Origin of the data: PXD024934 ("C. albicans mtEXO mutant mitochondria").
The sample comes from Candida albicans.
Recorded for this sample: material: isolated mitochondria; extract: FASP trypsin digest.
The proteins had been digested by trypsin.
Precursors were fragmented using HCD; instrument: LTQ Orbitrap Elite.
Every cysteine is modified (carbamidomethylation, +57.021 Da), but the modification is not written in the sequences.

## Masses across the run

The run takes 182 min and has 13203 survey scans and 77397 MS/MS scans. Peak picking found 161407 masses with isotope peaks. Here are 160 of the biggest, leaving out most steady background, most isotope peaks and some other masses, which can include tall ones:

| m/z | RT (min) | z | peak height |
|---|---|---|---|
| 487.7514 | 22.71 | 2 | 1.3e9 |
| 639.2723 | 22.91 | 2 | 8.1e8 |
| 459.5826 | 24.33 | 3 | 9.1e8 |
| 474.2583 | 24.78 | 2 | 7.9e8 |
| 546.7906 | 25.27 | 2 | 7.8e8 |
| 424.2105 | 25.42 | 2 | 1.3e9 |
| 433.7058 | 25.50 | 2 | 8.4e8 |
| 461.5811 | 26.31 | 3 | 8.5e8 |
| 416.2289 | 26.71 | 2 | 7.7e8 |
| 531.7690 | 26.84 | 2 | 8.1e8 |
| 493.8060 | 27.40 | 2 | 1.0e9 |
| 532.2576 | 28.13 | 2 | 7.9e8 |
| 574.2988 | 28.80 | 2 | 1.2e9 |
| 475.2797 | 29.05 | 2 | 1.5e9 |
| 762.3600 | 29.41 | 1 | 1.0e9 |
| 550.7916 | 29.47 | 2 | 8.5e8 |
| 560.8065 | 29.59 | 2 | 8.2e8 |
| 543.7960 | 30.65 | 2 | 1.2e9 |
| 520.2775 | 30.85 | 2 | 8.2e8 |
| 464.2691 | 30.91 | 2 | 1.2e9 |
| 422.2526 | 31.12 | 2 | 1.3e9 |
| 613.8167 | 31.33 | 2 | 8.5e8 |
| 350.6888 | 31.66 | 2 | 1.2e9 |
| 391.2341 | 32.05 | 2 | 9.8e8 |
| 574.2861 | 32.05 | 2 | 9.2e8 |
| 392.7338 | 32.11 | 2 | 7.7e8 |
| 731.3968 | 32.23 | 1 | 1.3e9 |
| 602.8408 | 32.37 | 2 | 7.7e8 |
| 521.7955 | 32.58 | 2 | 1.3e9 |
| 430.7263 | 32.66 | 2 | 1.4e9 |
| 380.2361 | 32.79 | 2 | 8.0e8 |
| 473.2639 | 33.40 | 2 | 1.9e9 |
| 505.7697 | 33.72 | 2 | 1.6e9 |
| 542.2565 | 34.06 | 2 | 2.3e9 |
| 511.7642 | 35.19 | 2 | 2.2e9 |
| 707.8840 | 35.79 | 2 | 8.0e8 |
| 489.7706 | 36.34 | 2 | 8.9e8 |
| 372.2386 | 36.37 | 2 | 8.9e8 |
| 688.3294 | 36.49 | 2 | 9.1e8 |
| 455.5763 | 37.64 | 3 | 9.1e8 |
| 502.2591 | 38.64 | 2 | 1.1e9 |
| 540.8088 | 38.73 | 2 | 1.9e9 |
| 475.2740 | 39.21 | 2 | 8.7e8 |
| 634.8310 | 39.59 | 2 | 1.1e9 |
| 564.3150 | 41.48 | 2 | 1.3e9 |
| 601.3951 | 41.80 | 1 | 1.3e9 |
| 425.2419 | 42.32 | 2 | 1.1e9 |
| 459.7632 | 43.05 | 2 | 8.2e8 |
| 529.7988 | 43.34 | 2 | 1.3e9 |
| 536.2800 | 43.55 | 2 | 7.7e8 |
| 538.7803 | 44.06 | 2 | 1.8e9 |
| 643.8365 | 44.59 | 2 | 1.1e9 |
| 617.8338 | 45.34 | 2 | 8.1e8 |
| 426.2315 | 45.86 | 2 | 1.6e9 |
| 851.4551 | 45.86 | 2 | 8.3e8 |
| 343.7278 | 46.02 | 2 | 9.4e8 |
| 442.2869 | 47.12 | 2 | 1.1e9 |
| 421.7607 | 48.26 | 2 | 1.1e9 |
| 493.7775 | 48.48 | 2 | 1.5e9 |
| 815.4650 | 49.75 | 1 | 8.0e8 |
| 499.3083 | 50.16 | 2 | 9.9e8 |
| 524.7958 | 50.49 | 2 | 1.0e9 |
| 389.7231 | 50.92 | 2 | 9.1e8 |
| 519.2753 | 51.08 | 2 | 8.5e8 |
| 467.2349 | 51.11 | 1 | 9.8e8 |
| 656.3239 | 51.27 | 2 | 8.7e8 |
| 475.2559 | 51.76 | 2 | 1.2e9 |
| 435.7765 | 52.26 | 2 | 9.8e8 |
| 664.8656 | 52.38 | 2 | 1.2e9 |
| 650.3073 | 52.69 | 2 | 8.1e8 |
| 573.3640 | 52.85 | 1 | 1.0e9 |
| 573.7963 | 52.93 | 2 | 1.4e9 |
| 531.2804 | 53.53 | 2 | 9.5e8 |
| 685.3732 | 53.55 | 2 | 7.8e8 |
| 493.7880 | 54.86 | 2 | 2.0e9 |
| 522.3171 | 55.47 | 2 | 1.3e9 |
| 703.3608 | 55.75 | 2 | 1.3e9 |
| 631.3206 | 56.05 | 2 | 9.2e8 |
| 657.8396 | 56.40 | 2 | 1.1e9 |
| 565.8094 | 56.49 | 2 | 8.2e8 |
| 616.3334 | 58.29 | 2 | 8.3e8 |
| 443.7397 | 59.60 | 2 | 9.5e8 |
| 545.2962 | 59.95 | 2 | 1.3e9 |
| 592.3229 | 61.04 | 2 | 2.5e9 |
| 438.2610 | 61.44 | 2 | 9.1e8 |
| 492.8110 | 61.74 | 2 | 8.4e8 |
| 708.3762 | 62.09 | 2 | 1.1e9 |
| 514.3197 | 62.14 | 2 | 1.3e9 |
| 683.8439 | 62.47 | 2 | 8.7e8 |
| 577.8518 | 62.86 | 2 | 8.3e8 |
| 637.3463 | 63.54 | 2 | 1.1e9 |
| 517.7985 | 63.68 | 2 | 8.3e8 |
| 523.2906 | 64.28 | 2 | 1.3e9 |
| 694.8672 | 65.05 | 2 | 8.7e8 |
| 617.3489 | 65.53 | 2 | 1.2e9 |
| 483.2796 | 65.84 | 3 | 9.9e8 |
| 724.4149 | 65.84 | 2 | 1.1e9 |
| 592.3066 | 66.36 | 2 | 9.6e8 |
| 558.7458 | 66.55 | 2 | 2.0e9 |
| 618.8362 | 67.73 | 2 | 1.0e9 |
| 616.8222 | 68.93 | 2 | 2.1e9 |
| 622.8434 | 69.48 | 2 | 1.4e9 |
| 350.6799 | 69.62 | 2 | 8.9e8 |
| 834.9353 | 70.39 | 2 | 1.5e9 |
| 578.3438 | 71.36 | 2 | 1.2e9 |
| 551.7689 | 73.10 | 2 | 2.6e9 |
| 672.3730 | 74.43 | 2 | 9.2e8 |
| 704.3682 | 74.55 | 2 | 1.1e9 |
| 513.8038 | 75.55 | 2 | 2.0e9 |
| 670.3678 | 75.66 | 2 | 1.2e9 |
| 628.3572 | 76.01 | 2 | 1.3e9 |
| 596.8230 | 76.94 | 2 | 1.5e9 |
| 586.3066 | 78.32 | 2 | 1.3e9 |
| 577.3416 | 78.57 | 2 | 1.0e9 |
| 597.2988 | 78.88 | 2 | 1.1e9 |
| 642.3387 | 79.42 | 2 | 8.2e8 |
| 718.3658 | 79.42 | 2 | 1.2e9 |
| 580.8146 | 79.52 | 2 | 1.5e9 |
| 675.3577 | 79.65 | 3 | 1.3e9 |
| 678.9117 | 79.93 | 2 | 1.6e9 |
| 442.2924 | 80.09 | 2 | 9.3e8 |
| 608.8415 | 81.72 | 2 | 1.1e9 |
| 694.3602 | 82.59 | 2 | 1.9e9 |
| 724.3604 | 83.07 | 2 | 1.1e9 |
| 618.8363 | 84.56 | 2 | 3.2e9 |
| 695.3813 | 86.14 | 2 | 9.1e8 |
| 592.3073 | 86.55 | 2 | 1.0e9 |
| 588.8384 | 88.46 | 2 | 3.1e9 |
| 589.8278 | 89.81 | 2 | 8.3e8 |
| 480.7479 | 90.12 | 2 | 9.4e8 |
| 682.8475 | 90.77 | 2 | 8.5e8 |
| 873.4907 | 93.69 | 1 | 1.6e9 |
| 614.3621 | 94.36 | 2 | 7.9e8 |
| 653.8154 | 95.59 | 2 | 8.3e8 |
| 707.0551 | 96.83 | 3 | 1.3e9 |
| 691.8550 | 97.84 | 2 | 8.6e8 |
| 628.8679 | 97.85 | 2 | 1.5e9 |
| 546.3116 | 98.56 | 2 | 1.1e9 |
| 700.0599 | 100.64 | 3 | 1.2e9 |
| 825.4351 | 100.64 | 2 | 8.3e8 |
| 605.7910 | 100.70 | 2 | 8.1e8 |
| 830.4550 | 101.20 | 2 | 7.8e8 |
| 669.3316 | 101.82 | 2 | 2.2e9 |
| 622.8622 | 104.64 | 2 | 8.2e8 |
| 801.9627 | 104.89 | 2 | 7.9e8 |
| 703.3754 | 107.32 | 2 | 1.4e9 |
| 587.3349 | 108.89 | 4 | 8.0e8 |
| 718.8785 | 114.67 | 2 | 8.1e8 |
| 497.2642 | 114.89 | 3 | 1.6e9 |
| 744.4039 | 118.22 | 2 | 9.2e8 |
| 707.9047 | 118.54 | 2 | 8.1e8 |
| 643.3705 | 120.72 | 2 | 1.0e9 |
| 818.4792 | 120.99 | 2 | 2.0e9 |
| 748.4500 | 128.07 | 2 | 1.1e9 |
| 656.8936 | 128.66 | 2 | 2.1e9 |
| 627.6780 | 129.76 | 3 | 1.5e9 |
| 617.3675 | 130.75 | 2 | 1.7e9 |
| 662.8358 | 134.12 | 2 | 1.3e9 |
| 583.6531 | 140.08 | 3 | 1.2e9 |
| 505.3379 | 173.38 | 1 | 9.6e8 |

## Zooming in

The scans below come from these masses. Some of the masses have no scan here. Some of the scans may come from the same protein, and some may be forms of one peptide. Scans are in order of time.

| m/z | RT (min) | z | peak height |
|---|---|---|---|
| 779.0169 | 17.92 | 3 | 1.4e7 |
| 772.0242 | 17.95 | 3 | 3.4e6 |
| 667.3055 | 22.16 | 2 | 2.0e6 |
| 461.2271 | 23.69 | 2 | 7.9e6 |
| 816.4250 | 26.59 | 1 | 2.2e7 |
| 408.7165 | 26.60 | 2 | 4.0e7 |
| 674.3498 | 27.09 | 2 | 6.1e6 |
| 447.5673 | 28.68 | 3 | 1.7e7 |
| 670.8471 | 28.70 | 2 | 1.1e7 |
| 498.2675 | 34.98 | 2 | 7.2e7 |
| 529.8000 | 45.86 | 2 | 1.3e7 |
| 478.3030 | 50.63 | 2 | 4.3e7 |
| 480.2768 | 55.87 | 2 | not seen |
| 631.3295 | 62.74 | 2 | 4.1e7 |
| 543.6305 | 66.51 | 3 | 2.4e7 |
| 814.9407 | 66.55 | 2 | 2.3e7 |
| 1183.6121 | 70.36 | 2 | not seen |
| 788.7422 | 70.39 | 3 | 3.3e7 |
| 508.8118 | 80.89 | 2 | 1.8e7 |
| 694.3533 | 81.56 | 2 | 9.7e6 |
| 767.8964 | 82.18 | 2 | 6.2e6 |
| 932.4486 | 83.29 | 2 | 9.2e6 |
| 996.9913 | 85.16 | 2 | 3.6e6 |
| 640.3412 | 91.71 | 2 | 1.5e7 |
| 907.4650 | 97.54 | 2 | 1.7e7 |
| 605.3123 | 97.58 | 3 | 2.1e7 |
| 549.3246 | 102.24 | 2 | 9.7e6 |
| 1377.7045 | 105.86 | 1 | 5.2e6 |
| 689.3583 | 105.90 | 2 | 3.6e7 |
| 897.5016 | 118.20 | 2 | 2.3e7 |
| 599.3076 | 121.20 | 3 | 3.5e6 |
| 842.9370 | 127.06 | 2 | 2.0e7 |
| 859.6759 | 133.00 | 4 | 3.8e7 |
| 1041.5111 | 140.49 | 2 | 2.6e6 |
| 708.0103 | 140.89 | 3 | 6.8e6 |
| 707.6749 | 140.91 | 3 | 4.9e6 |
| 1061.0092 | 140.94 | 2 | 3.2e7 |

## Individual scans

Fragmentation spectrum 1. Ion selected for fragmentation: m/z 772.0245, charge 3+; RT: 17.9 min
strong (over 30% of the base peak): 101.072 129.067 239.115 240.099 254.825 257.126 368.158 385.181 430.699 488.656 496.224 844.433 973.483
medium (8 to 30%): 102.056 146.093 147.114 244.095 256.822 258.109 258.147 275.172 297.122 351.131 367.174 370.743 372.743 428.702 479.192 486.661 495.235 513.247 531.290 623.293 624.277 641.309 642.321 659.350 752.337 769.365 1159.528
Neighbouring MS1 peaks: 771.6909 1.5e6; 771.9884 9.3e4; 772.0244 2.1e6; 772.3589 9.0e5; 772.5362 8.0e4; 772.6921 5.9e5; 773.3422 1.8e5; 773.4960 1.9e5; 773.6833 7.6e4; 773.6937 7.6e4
Best match: QQQQQQQEQDAEGQQQQQK as its M+1 isotope (98%)
Marked peaks:
240.099 b2-NH3
257.126 b2
101.072 a1
844.433 y7
368.158 b3-NH3
385.181 b3
973.483 y8
239.115 b2-H2O
496.224 b4-NH3
624.277 b5-NH3
495.235 b4-H2O
147.114 y1
513.247 b4
623.293 b5-H2O
769.365 b6
641.309 b5
531.290 y4
659.350 y5
1159.528 y10
752.337 b6-NH3
275.172 y2
367.174 b3-H2O
258.147 y2-NH3
244.095 internal QD
642.321 y5-NH3
102.056 imm E
258.109 internal QE

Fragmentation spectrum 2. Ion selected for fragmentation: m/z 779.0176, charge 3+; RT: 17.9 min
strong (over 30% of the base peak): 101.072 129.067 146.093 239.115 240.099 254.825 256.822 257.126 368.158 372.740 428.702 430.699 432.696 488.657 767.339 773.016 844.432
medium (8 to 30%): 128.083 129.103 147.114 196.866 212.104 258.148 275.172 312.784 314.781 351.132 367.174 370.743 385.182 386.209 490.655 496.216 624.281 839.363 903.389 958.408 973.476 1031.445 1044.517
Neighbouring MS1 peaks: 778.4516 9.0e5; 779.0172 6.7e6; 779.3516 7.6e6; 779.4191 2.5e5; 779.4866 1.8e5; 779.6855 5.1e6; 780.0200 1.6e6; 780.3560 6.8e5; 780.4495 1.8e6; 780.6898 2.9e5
Best match: QQQQQQQEQDAEGQQQQQK + a sodium ion in place of a proton (+21.982 Da) (site open) (40%) / another sequence or form (60%)
Marked peaks:
240.099 b2-NH3
101.072 a1
257.126 b2
368.158 b3-NH3
773.016 parent-H2O+++
239.115 b2-H2O
844.432 y7
1031.445 y17-NH3++
385.182 b3
903.389 y15-NH3++
839.363 y14-NH3++
367.174 b3-H2O
147.114 y1
129.103 y1-H2O
496.216 b4-NH3
1044.517 y9
973.476 y8
258.148 y2-NH3
275.172 y2
624.281 b5-NH3
386.209 y3-NH3

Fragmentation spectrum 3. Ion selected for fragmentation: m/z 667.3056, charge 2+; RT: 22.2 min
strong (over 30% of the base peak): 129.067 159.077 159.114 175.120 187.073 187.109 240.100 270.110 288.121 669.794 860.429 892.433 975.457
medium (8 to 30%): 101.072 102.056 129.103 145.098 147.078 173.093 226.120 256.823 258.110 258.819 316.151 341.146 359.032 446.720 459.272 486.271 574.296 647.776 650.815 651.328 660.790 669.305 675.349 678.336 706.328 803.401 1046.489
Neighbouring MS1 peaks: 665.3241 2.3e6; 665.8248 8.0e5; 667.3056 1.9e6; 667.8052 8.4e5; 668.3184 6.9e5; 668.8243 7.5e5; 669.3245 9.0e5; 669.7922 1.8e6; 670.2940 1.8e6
Best match: DATADGQTDVNAR (99%)
Marked peaks:
975.457 y9
270.110 b3-H2O
175.120 y1
860.429 y8
159.077 a2
187.073 b2
288.121 b3
675.349 y6
459.272 y4
1046.489 y10
101.072 imm Q
803.401 y7
316.151 internal TDV
574.296 y5
341.146 b4-H2O

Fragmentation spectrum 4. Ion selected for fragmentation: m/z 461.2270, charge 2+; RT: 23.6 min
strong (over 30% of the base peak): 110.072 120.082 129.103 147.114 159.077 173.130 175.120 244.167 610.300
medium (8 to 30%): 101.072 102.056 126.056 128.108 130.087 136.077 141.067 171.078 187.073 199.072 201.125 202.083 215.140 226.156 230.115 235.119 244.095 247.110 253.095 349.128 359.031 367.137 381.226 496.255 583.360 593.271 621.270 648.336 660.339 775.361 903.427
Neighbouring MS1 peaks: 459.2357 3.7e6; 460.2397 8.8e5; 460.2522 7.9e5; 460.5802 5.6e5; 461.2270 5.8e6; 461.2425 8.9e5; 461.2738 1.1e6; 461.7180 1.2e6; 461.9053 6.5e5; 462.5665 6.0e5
Best match: [Gln->pyro-Glu]-QSINDHPK (99%)
Marked peaks:
244.167 y2
110.072 imm H
129.103 y1-H2O
610.300 y5
147.114 y1
101.072 imm Q
367.137 internal NDH
593.271 y5-NH3
130.087 y1-NH3
381.226 y3
171.078 a2
226.156 y2-H2O
496.255 y4
199.072 b2

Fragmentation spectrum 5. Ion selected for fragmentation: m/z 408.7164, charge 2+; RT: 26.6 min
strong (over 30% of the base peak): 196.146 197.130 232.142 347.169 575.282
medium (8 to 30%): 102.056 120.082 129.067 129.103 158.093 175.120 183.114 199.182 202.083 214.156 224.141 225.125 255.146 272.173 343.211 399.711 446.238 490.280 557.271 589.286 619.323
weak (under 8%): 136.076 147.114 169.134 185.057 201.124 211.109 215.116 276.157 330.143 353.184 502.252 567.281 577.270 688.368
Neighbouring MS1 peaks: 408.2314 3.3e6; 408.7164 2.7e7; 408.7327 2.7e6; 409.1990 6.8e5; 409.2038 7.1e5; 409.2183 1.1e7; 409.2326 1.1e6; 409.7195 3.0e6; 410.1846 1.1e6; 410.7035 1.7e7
Best match: QIEVDGR (99%)
Marked peaks:
232.142 y2
575.282 y5
347.169 y3
446.238 y4
399.711 parent-H2O++
214.156 a2
102.056 imm E
175.120 y1
557.271 y5-H2O
158.093 y1-NH3
224.141 b2-H2O
225.125 b2-NH3
353.184 b3-H2O
215.116 y2-NH3
330.143 y3-NH3
688.368 y6
567.281 b5-H2O

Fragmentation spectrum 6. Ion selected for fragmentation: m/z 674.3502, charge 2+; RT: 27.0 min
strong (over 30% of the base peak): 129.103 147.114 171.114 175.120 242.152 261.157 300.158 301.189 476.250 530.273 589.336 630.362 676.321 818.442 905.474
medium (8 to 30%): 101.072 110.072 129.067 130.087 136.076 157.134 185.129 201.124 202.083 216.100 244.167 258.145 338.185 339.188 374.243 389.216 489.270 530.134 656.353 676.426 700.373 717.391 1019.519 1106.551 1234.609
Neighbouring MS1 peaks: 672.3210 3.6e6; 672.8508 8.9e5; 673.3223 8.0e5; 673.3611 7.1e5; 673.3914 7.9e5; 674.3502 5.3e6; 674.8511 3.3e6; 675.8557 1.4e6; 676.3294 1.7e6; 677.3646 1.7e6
Best match: IGASNSTQLSGGQK (99%)
Marked peaks:
171.114 b2
129.103 y1-H2O
476.250 y5
905.474 y9
147.114 y1
589.336 y6
818.442 y8
242.152 b3
1019.519 y10
389.216 y4
1106.551 y11
717.391 y7
202.083 internal SN
1234.609 y13
130.087 y1-NH3
258.145 y2-NH3
101.072 imm Q
700.373 y7-NH3
129.067 internal GA
201.124 internal LS
216.100 internal GAS

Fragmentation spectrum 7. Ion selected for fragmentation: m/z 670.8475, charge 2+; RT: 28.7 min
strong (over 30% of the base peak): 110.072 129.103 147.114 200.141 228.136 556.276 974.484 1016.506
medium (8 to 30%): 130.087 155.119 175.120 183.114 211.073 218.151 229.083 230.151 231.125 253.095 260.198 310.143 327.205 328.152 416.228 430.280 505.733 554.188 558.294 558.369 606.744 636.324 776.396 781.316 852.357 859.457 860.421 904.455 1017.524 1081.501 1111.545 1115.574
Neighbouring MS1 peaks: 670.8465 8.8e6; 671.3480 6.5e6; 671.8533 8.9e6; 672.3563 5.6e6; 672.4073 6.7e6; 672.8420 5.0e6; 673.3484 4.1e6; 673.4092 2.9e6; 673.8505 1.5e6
Best match: TKHDDADLNALK (99%)
Marked peaks:
129.103 y1-H2O
556.276 y10++
110.072 imm H
147.114 y1
974.484 y9
130.087 y1-NH3
1111.545 y10
230.151 b2
260.198 y2
859.457 y8
558.369 y5
1081.501 b10
505.733 b9++

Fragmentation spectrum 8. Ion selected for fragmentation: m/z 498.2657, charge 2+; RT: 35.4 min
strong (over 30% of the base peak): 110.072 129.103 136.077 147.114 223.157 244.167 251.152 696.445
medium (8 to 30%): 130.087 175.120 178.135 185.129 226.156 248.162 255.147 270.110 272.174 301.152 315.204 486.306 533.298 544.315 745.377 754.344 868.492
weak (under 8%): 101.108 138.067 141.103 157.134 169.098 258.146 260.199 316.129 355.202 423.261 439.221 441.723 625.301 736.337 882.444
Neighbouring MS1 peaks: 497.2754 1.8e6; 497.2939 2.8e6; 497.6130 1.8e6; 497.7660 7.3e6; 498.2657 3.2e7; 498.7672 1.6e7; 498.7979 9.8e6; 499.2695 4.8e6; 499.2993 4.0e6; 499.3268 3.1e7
Best match: IKEWYEK (90%) / HLPDGLDTK (5%)
Another sequence also explains some of the peaks.
Marked peaks (first sequence):
129.103 y1-H2O
147.114 y1
136.077 imm Y
130.087 y1-NH3
754.344 y5
101.108 imm K
258.146 y2-H2O
439.221 y3
882.444 y6
625.301 y4
736.337 y5-H2O
441.723 y6++

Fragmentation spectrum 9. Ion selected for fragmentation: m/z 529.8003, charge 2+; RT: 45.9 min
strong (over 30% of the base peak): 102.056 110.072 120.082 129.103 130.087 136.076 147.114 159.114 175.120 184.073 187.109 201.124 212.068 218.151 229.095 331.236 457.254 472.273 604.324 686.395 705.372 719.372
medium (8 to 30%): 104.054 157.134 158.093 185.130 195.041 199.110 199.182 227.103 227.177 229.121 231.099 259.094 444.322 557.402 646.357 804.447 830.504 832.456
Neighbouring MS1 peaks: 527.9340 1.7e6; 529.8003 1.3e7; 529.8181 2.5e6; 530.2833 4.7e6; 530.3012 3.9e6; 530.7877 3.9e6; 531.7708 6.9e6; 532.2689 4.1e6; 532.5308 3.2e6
Best match: NNGSEIILAK (95%)
Marked peaks:
129.103 y1-H2O
147.114 y1
218.151 y2
130.087 y1-NH3
331.236 y3
201.124 y2-NH3
212.068 b2-NH3
229.095 b2
102.056 imm E
444.322 y4
830.504 y8
557.402 y5

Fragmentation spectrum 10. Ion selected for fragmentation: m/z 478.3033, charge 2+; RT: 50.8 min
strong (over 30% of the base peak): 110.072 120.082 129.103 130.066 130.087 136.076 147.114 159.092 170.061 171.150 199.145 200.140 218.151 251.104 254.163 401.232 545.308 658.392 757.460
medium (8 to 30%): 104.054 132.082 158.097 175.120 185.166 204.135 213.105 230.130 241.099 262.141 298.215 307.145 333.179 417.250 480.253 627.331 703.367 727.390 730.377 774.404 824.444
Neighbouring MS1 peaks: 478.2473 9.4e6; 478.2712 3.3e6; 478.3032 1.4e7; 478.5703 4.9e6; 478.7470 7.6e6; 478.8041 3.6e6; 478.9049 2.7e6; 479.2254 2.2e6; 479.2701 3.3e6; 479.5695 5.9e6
Best match: VVVLGAGGVGK (99%)
Marked peaks:
171.150 a2
199.145 b2
129.103 y1-H2O
147.114 y1
545.308 y7
658.392 y8
757.460 y9
130.087 y1-NH3
204.135 y2
298.215 b3
417.250 y5

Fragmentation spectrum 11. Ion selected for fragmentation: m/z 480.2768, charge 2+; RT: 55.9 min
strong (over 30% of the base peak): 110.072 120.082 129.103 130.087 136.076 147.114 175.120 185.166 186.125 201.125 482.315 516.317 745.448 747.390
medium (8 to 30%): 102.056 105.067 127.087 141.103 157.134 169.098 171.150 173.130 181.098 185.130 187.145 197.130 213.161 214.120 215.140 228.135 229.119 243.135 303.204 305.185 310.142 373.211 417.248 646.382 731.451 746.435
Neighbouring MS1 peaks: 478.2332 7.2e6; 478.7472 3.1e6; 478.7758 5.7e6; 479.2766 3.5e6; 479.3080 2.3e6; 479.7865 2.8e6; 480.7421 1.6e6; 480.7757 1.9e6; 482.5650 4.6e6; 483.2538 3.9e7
Best match: VLSIEDGVK (85%) / another sequence or form (15%)
Marked peaks:
129.103 y1-H2O
185.166 a2
147.114 y1
747.390 y7
130.087 y1-NH3
303.204 y3
213.161 b2
102.056 imm E

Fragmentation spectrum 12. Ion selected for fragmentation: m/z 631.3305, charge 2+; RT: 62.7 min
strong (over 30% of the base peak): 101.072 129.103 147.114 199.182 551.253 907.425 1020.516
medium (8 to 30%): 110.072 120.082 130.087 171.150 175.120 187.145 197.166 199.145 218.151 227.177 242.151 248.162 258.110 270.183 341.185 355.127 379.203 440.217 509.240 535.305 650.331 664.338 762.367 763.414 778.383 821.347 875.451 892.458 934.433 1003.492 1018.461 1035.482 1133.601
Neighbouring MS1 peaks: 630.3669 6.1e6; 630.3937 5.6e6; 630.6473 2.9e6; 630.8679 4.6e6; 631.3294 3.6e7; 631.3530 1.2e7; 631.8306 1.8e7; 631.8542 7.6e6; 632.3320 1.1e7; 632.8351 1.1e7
Best match: LIQENIGDMTK (99%)
Marked peaks:
199.182 a2
129.103 y1-H2O
551.253 y5
101.072 imm Q
147.114 y1
907.425 y8
1018.461 y9-NH3
778.383 y7
1035.482 y9
509.240 y9-H2O++
227.177 b2
248.162 y2
379.203 y3
130.087 y1-NH3
664.338 y6
258.110 internal QE
242.151 internal IQ

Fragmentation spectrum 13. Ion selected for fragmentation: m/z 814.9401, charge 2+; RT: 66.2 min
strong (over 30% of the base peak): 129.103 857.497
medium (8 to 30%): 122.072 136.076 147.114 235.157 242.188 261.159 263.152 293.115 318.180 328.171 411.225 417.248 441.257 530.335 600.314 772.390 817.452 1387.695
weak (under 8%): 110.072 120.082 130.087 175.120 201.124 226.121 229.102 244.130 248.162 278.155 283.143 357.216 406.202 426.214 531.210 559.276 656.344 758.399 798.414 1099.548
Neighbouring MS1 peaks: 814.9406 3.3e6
Best match: IKDSDNVPMVLVGNK (99%)
Marked peaks:
129.103 y1-H2O
857.497 y8
318.180 y3
147.114 y1
417.248 y4
530.335 y5
1387.695 y13
772.390 b7
242.188 b2
261.159 y2
328.171 internal VPM
441.257 internal PMVL
130.087 y1-NH3
758.399 y14++
357.216 b3
426.214 b8-H2O++
559.276 b5
1099.548 b10
229.102 internal PM
244.130 y2-NH3

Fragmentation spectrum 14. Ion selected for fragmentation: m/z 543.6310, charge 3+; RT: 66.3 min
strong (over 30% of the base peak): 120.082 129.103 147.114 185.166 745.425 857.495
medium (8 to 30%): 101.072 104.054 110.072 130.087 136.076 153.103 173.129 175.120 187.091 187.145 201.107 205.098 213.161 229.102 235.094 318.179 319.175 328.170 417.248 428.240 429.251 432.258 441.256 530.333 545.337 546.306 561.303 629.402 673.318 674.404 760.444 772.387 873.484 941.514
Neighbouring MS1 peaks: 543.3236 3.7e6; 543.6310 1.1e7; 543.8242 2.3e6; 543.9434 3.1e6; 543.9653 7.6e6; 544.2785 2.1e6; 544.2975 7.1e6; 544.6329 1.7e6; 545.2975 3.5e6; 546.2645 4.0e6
The same neutral mass as scan 13, at another charge and at about the same time. The peaks in common include scan 13's b7, y1, y3, y4, y5 and y8.
Best match: IKDSDNVPMVLVGNK (99%)
Marked peaks:
129.103 y1-H2O
857.495 y8
147.114 y1
673.318 b6
417.248 y4
318.179 y3
629.402 y6
328.170 internal VPM
530.333 y5
429.251 y8++
104.054 imm M
130.087 y1-NH3
772.387 b7
760.444 y7
441.256 internal PMVL

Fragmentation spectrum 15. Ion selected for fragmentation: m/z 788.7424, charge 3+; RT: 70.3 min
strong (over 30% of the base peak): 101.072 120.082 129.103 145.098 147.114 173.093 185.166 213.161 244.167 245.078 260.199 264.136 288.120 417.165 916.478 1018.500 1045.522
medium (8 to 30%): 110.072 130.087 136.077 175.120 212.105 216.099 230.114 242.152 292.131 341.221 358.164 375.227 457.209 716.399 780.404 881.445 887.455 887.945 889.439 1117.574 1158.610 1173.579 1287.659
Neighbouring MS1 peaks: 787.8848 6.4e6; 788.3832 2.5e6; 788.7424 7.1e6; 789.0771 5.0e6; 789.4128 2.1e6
Best match: VIQTFSQQQSVVHSYNQEIK as its M+1 isotope (90%)
Marked peaks:
185.166 a2
101.072 imm Q
147.114 y1
260.199 y2
120.082 imm F
1018.500 y8
129.103 y1-H2O
213.161 b2
130.087 y1-NH3
887.945 y15++
881.445 y7
780.404 y13++
1117.574 y9
136.077 imm Y
110.072 imm H
341.221 b3

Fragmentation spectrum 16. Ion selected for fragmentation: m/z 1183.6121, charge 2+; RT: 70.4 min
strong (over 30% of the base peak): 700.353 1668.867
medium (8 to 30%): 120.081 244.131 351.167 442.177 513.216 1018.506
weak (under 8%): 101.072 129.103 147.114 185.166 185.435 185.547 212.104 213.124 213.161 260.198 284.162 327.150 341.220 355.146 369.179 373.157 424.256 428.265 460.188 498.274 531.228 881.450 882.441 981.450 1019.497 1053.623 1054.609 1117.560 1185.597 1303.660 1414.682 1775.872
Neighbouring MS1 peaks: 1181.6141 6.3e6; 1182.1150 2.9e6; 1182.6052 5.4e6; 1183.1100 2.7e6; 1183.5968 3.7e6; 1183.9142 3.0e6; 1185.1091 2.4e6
Best match: VIQTFSQQQSVVHSYNQEIK as its M+3 isotope (65%) / VIQTFSQ[Deamidated]QQSVVHSYNQEIK as its M+2 isotope (10%) / VIQTFSQQ[Deamidated]QSVVHSYNQEIK as its M+2 isotope (10%) / VIQTFSQQQ[Deamidated]SVVHSYNQEIK as its M+2 isotope (5%)
The 1 Da shift has two readings: isotope or deamidation.
Marked peaks (first sequence):
120.081 imm F
1018.506 y8
101.072 imm Q
147.114 y1
341.220 b3
185.166 a2
881.450 y7
129.103 y1-H2O
213.161 b2
1117.560 y9
1414.682 y12-NH3
260.198 y2
1303.660 y11
424.256 b4-H2O

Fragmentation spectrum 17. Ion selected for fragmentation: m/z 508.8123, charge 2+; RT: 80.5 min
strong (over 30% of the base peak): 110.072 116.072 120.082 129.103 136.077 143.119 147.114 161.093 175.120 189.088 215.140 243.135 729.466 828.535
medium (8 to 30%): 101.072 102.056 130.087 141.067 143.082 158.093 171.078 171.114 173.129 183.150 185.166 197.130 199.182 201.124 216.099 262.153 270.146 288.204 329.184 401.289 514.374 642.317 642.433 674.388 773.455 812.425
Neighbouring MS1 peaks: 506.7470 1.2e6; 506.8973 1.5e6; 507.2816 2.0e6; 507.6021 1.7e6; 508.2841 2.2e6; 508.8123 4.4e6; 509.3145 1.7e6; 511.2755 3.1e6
Best match: STVSQLLLR (99%)
Marked peaks:
729.466 y6
175.120 y1
828.535 y7
189.088 b2
161.093 a2
171.078 b2-H2O
514.374 y4
642.433 y5
270.146 b3-H2O
101.072 imm Q
288.204 y2
158.093 y1-NH3
401.289 y3
329.184 internal SQL

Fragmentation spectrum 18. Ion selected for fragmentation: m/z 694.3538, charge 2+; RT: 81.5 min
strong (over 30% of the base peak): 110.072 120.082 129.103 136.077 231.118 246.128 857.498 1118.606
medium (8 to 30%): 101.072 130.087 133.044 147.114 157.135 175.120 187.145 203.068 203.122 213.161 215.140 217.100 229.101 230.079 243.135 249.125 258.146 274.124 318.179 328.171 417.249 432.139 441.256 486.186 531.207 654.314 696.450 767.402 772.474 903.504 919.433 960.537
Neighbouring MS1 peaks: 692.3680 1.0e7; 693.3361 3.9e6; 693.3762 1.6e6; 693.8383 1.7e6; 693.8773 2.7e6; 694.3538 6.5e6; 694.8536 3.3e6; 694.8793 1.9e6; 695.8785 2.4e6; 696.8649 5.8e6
Compared with scan 13, this peptide measures about 241.17 Da lighter. Recurring here: scan 13's y1, y3, y4 and y8. Shifted by that mass: scan 13's b7 to 531.207 (b5 here).
Best match: DSDNVPMVLVGNK (99%)
Marked peaks:
857.498 y8
129.103 y1-H2O
147.114 y1
432.139 b4
318.179 y3
130.087 y1-NH3
531.207 b5
203.068 b2
417.249 y4

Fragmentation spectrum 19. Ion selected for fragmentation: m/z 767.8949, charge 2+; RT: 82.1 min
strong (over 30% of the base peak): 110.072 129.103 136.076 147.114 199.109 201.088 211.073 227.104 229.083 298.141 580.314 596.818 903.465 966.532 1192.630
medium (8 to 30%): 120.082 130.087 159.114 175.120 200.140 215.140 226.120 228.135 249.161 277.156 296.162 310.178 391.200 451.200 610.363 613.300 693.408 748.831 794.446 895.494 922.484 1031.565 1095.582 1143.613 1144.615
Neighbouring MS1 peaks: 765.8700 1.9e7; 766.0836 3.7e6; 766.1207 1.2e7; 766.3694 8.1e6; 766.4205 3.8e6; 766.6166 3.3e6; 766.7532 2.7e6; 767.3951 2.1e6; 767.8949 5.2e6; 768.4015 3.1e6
Best match: no confident match

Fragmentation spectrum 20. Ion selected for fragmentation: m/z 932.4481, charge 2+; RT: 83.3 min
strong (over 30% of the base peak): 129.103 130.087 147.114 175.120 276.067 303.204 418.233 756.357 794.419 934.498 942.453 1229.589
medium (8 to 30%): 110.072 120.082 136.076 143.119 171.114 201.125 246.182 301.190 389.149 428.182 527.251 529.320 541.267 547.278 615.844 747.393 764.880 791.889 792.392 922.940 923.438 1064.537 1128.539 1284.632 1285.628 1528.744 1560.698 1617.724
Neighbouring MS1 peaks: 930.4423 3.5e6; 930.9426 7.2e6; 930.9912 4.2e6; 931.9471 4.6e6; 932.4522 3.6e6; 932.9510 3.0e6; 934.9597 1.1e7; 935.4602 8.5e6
Best match: CDLEDDRVLSIEDGVK as its M+1 isotope (99%)
Marked peaks:
147.114 y1
303.204 y3
129.103 y1-H2O
130.087 y1-NH3
794.419 y14++
276.067 b2
418.233 y4
1560.698 b13
923.438 parent-NH3++
246.182 y2
615.844 y11++
922.940 parent-H2O++
1617.724 b14
389.149 b3
201.125 internal LS
747.393 y7
547.278 y5

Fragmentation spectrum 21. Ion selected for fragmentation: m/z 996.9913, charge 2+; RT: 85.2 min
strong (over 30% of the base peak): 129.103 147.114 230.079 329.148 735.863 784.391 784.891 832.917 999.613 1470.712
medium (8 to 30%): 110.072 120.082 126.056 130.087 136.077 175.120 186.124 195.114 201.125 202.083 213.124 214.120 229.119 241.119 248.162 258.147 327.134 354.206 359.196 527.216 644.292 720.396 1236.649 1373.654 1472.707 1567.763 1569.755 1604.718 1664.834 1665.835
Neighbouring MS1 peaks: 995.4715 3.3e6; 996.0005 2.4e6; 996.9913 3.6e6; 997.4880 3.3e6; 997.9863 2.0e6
Best match: NDVPPPPGYSESVFSTATK (90%)
Marked peaks:
832.917 y16++
735.863 y14++
230.079 b2
784.891 y15++ M+1
784.391 y15++
329.148 b3
1470.712 y14
147.114 y1
129.103 y1-H2O
1665.835 y16 M+1
1567.763 y15
136.077 imm Y
1664.834 y16
248.162 y2
195.114 internal PP
120.082 imm F
130.087 y1-NH3
202.083 a2

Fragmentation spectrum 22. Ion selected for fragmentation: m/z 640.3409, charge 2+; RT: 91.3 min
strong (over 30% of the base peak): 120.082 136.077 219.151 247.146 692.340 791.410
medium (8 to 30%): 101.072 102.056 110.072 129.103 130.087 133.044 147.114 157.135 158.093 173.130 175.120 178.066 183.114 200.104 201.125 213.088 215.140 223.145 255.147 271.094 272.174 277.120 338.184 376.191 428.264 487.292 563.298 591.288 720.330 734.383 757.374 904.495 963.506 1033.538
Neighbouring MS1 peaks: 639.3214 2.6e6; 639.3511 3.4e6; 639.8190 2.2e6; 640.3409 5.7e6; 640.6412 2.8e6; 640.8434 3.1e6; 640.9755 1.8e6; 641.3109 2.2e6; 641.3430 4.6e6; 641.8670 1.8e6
Best match: VFELVEYQPR (99%)
Marked peaks:
120.082 imm F
136.077 imm Y
219.151 a2
247.146 b2
791.410 y6
692.340 y5
1033.538 y8
904.495 y7
175.120 y1
376.191 b3
563.298 y4
102.056 imm E
272.174 y2
255.147 y2-NH3
277.120 internal FE
101.072 imm Q
158.093 y1-NH3

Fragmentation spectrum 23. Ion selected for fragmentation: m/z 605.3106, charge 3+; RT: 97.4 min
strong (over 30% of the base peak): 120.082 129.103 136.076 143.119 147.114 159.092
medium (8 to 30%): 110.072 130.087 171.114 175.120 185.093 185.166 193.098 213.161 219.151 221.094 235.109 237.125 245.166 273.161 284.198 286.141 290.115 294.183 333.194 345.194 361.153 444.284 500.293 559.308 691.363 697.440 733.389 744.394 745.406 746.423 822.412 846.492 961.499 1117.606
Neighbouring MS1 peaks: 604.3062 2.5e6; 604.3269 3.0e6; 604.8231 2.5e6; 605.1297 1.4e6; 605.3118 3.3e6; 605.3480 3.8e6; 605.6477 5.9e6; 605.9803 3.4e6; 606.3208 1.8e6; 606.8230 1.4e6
Best match: GIDFTYPSRPESGIFK (90%)
Marked peaks:
143.119 a2
120.082 imm F
136.076 imm Y
147.114 y1
129.103 y1-H2O
171.114 b2
294.183 y2
130.087 y1-NH3
1117.606 y10
559.308 y10++
185.093 internal PS
286.141 b3
822.412 y14++
691.363 y12++

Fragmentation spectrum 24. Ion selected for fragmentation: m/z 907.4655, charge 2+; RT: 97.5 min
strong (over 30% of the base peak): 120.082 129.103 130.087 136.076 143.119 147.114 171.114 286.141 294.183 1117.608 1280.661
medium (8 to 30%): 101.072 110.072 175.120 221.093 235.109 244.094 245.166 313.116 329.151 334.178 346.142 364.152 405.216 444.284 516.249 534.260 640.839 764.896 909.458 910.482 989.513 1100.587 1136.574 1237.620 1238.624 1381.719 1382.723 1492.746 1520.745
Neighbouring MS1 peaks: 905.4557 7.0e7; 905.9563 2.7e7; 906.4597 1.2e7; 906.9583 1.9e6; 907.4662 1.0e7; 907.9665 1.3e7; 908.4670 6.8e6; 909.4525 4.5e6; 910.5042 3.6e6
The same neutral mass as scan 23, at another charge and at about the same time. The peaks in common include scan 23's b2, b3, y1, y2 and y10.
Best match: GIDFTYPSRPESGIFK (90%)
Marked peaks:
120.082 imm F
1117.608 y10
294.183 y2
286.141 b3
147.114 y1
143.119 a2
129.103 y1-H2O
171.114 b2
130.087 y1-NH3
136.076 imm Y
1280.661 y11
1382.723 y12 M+1
1381.719 y12
764.896 y13++
1492.746 a14
346.142 internal DFT-H2O
1520.745 b14
405.216 internal SGIF
364.152 internal DFT
640.839 y11++
534.260 b5
1100.587 y10-NH3
516.249 b5-H2O

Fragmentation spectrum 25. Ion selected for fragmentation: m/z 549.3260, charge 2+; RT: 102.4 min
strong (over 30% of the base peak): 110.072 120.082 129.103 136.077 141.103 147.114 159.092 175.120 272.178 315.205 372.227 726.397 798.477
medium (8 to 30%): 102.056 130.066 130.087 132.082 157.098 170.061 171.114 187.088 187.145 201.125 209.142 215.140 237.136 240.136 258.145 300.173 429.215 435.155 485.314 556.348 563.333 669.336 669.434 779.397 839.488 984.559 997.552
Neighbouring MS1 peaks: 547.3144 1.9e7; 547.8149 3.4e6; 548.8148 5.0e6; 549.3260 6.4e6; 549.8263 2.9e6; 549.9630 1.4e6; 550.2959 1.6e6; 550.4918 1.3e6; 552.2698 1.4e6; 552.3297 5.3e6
Best match: IWELAIGPAK (99%)
Marked peaks:
372.227 y4
159.092 imm W
798.477 y8
129.103 y1-H2O
272.178 a2
147.114 y1
315.205 y3
300.173 b2
102.056 imm E
669.434 y7
485.314 y5
556.348 y6
201.125 y2-NH3
984.559 y9
130.087 y1-NH3
429.215 b3
Likely co-fragmented peptide: VGTLYQFLR (2+), giving b2 157.098, y1 175.120, b3 258.145, y4 563.333, y5 726.397, y6 839.488, y8 997.552

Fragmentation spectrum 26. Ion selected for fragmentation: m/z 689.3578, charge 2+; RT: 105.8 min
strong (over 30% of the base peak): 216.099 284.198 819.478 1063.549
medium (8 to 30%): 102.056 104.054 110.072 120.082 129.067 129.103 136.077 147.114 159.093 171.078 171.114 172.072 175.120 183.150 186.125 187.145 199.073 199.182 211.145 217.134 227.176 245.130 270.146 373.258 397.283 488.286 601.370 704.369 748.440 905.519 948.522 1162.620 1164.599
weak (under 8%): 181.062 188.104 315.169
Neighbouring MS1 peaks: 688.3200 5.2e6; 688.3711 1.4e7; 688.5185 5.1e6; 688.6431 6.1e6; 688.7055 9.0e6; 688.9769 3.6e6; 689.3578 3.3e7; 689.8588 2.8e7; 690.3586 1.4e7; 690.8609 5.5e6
Best match: TNVDEAFIDVVR (99%)
Marked peaks:
216.099 b2
1063.549 y9
819.478 y7
748.440 y6
120.082 imm F
948.522 y8
175.120 y1
1162.620 y10
373.258 y3
601.370 y5
488.286 y4
199.073 b2-NH3
102.056 imm E
315.169 b3
188.104 a2

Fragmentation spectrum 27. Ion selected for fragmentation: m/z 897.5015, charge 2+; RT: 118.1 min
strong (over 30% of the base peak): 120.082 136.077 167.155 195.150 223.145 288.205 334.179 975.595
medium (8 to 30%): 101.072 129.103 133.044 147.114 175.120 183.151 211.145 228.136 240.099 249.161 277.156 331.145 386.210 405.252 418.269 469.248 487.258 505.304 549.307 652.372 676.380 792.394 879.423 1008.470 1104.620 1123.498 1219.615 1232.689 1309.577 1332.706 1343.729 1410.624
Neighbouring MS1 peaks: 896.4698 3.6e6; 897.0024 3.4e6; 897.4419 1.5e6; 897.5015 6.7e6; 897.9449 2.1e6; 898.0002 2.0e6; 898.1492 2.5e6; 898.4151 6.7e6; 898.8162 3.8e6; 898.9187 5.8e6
Best match: LGYVQQEPLLFSGTIK as its M+1 isotope (98%)
Marked peaks:
136.077 imm Y
975.595 y9
334.179 b3
120.082 imm F
129.103 y1-H2O
147.114 y1
505.304 y5
652.372 y6
1232.689 y11
101.072 imm Q
418.269 y4
1343.729 y12-NH3

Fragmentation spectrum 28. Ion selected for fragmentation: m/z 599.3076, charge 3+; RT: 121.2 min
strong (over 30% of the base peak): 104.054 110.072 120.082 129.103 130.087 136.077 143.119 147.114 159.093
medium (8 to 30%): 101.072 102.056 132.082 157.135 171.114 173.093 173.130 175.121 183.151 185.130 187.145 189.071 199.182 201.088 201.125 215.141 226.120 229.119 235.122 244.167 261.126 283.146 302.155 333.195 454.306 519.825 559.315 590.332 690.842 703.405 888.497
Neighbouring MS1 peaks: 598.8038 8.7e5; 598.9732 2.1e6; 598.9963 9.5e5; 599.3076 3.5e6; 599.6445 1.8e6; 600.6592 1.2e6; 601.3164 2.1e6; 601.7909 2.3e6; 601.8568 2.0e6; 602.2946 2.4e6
Best match: MGLIPHQEADWLAWK as its M+1 isotope (90%)
Marked peaks:
104.054 imm M
110.072 imm H
129.103 y1-H2O
147.114 y1
159.093 imm W
130.087 y1-NH3
102.056 imm E
101.072 imm Q
333.195 y2
189.071 b2
690.842 y11++
703.405 y5
302.155 b3

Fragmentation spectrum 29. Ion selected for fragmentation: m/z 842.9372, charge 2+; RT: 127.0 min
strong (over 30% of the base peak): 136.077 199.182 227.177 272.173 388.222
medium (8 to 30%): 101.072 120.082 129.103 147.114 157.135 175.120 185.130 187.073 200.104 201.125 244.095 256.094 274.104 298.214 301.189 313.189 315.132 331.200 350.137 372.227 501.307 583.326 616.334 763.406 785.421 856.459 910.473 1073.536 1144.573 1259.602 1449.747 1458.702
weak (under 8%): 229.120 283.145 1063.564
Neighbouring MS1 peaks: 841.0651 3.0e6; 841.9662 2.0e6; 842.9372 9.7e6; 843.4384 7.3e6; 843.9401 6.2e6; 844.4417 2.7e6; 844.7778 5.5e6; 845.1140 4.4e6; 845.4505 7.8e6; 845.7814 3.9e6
Best match: ILAQDAYFFDLGPSK (99%)
Marked peaks:
199.182 a2
227.177 b2
388.222 y4
136.077 imm Y
501.307 y5
910.473 y8
315.132 internal AQD
331.200 y3
1073.536 y9
1259.602 y11
120.082 imm F
763.406 y7
200.104 internal AQ
313.189 y3-H2O
101.072 imm Q
616.334 y6
1458.702 y13
1144.573 y10
185.130 internal LA
129.103 y1-H2O
147.114 y1
244.095 internal QD
201.125 internal DL-CO
187.073 internal DA
298.214 b3
350.137 internal DAY
157.135 internal LA-CO
229.120 internal DL

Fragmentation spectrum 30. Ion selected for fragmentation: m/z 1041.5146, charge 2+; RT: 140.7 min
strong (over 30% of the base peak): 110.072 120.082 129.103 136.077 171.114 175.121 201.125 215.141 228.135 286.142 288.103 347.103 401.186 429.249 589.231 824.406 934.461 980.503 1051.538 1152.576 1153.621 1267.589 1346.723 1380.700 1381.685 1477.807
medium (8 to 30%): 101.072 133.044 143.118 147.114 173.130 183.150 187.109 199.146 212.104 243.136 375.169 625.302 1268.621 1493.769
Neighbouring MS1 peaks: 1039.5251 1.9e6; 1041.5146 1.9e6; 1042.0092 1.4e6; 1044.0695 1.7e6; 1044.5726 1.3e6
Best match: ACDLEILDTAGVAQFTAMR (90%)
Marked peaks:
120.082 imm F
1380.700 y13
1267.589 y12
175.121 y1
347.103 b3
228.135 internal AGV
980.503 y9
1152.576 y11
589.231 b5
824.406 y7
1051.538 y10
1493.769 y14
133.044 imm C(cam)
101.072 imm Q
625.302 y5

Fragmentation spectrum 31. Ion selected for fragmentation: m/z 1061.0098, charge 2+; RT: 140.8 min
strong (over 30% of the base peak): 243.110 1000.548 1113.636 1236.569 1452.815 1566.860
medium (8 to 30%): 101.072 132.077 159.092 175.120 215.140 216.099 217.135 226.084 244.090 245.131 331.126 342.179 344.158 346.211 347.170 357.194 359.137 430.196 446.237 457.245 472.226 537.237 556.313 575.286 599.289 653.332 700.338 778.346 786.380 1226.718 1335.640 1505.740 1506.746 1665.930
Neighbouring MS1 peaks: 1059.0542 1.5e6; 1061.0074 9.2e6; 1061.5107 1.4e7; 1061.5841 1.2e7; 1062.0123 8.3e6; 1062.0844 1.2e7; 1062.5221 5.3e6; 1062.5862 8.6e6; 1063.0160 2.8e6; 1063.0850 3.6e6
Best match: VSQDWGLVPFYETSAMYK (90%)
Marked peaks:
1236.569 y10
331.126 internal SQD
101.072 imm Q
359.137 internal DWG
1335.640 y11
430.196 b4
537.237 internal PFYE
700.338 y6
1506.746 y13 M+1
599.289 y5
786.380 b7
159.092 imm W
357.194 internal WGL
1505.740 y13
Likely co-fragmented peptide: LTNQVNPEILGGLVVEVGDR (2+), giving y1 175.120, b2 215.140, y3 347.170, y4 446.237, b4 457.245, b5 556.313, y5 575.286, y10 1000.548, y11 1113.636, y12 1226.718, y14 1452.815, y15 1566.860, y16 1665.930

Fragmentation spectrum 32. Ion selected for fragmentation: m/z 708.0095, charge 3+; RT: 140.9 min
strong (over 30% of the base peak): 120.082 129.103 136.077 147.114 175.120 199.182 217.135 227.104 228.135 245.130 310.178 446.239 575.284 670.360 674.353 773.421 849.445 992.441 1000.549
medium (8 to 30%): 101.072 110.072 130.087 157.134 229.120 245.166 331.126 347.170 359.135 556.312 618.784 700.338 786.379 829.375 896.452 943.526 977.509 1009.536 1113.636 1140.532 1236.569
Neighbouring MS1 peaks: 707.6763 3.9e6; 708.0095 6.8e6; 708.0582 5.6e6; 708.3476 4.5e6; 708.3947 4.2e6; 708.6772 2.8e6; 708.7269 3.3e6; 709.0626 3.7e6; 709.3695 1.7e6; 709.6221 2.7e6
Best match: VSQDWGLVPFYETSAMYK as its M+1 isotope (90%)
Marked peaks:
136.077 imm Y
120.082 imm F
129.103 y1-H2O
147.114 y1
992.441 y8
310.178 y2
101.072 imm Q
829.375 y7
1236.569 y10
130.087 y1-NH3
700.338 y6
331.126 internal SQD
786.379 b7
618.784 y10++
359.135 internal DWG

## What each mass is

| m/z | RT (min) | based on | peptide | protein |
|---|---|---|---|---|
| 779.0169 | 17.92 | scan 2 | QQQQQQQEQDAEGQQQQQK with a sodium ion in place of a proton (+21.982 Da) (unlocalised) (only a guess) | RSR1, if the peptide is right |
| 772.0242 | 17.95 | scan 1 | QQQQQQQEQDAEGQQQQQK as its M+1 isotope | RSR1 |
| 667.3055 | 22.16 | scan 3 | DATADGQTDVNAR | RSR1 |
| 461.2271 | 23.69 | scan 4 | [Gln->pyro-Glu]-QSINDHPK | RSR1 |
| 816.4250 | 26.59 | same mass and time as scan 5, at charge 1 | QIEVDGR | RSR1 |
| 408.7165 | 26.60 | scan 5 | QIEVDGR | RSR1 |
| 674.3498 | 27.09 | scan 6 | IGASNSTQLSGGQK | RSR1 |
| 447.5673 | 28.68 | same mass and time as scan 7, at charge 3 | TKHDDADLNALK | ER membrane protein complex subunit 4 (A0A1D8PRI7) |
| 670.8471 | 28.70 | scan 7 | TKHDDADLNALK | ER membrane protein complex subunit 4 (A0A1D8PRI7) |
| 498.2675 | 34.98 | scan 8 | IKEWYEK | KRT10 of Homo sapiens (or a close relative), a contaminant |
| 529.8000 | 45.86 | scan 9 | NNGSEIILAK | ER membrane protein complex subunit 4 (A0A1D8PRI7) |
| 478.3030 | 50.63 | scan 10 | VVVLGAGGVGK | RSR1 |
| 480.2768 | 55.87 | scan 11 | VLSIEDGVK | RSR1 |
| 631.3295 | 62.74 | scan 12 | LIQENIGDMTK | RSR1 |
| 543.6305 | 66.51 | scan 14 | IKDSDNVPMVLVGNK | RSR1 |
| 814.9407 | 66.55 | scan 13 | IKDSDNVPMVLVGNK | RSR1 |
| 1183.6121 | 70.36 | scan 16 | VIQTFSQQQSVVHSYNQEIK as its M+3 isotope (uncertain) | RSR1 |
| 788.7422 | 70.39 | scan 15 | VIQTFSQQQSVVHSYNQEIK as its M+1 isotope | RSR1 |
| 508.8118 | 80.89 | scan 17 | STVSQLLLR | RSR1 |
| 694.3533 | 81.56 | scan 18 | DSDNVPMVLVGNK | RSR1 |
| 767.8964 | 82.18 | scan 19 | unknown | - |
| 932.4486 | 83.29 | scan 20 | CDLEDDRVLSIEDGVK as its M+1 isotope | RSR1 |
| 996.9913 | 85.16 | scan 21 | NDVPPPPGYSESVFSTATK | ER membrane protein complex subunit 4 (A0A1D8PRI7) |
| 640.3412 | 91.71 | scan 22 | VFELVEYQPR | RSR1 |
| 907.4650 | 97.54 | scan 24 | GIDFTYPSRPESGIFK | RSR1 |
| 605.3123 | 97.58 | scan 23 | GIDFTYPSRPESGIFK | RSR1 |
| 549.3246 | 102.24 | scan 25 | IWELAIGPAK | ER membrane protein complex subunit 4 (A0A1D8PRI7) |
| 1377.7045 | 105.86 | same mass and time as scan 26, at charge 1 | TNVDEAFIDVVR | RSR1 |
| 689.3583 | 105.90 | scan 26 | TNVDEAFIDVVR | RSR1 |
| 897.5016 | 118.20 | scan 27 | LGYVQQEPLLFSGTIK as its M+1 isotope | RSR1 |
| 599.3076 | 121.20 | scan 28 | MGLIPHQEADWLAWK as its M+1 isotope | ER membrane protein complex subunit 4 (A0A1D8PRI7) |
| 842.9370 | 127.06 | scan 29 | ILAQDAYFFDLGPSK | RSR1 |
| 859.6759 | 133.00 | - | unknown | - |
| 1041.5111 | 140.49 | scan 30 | ACDLEILDTAGVAQFTAMR | RSR1 |
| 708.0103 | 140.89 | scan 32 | VSQDWGLVPFYETSAMYK as its M+1 isotope | RSR1 |
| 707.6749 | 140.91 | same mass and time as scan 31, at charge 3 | VSQDWGLVPFYETSAMYK | RSR1 |
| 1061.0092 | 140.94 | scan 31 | VSQDWGLVPFYETSAMYK | RSR1 |

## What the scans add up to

- Scans 1, 3, 4, 5, 6, 10, 11, 12, 13, 14, 15, 16, 17, 18, 20, 22, 23, 24, 26, 27, 29, 30, 31 and 32: 20 peptides of Ras-related protein RSR1 (RSR1, A0A8H6BTQ6). These scans cover residues 6-16, 43-68, 103-163, 185-203, 215-227, 230-237, 432-446, 525-535, 546-565, 648-657, 677-692, 715-723, 751-766 and 805-818 of its 922 residues. Scan 2 may belong here too.
- Scans 7, 9, 21, 25 and 28: 5 peptides of ER membrane protein complex subunit 4 (CAALFM_C703980WA, A0A1D8PRI7). These scans cover residues 20-38, 47-58, 62-71, 121-130 and 151-165 of its 176 residues.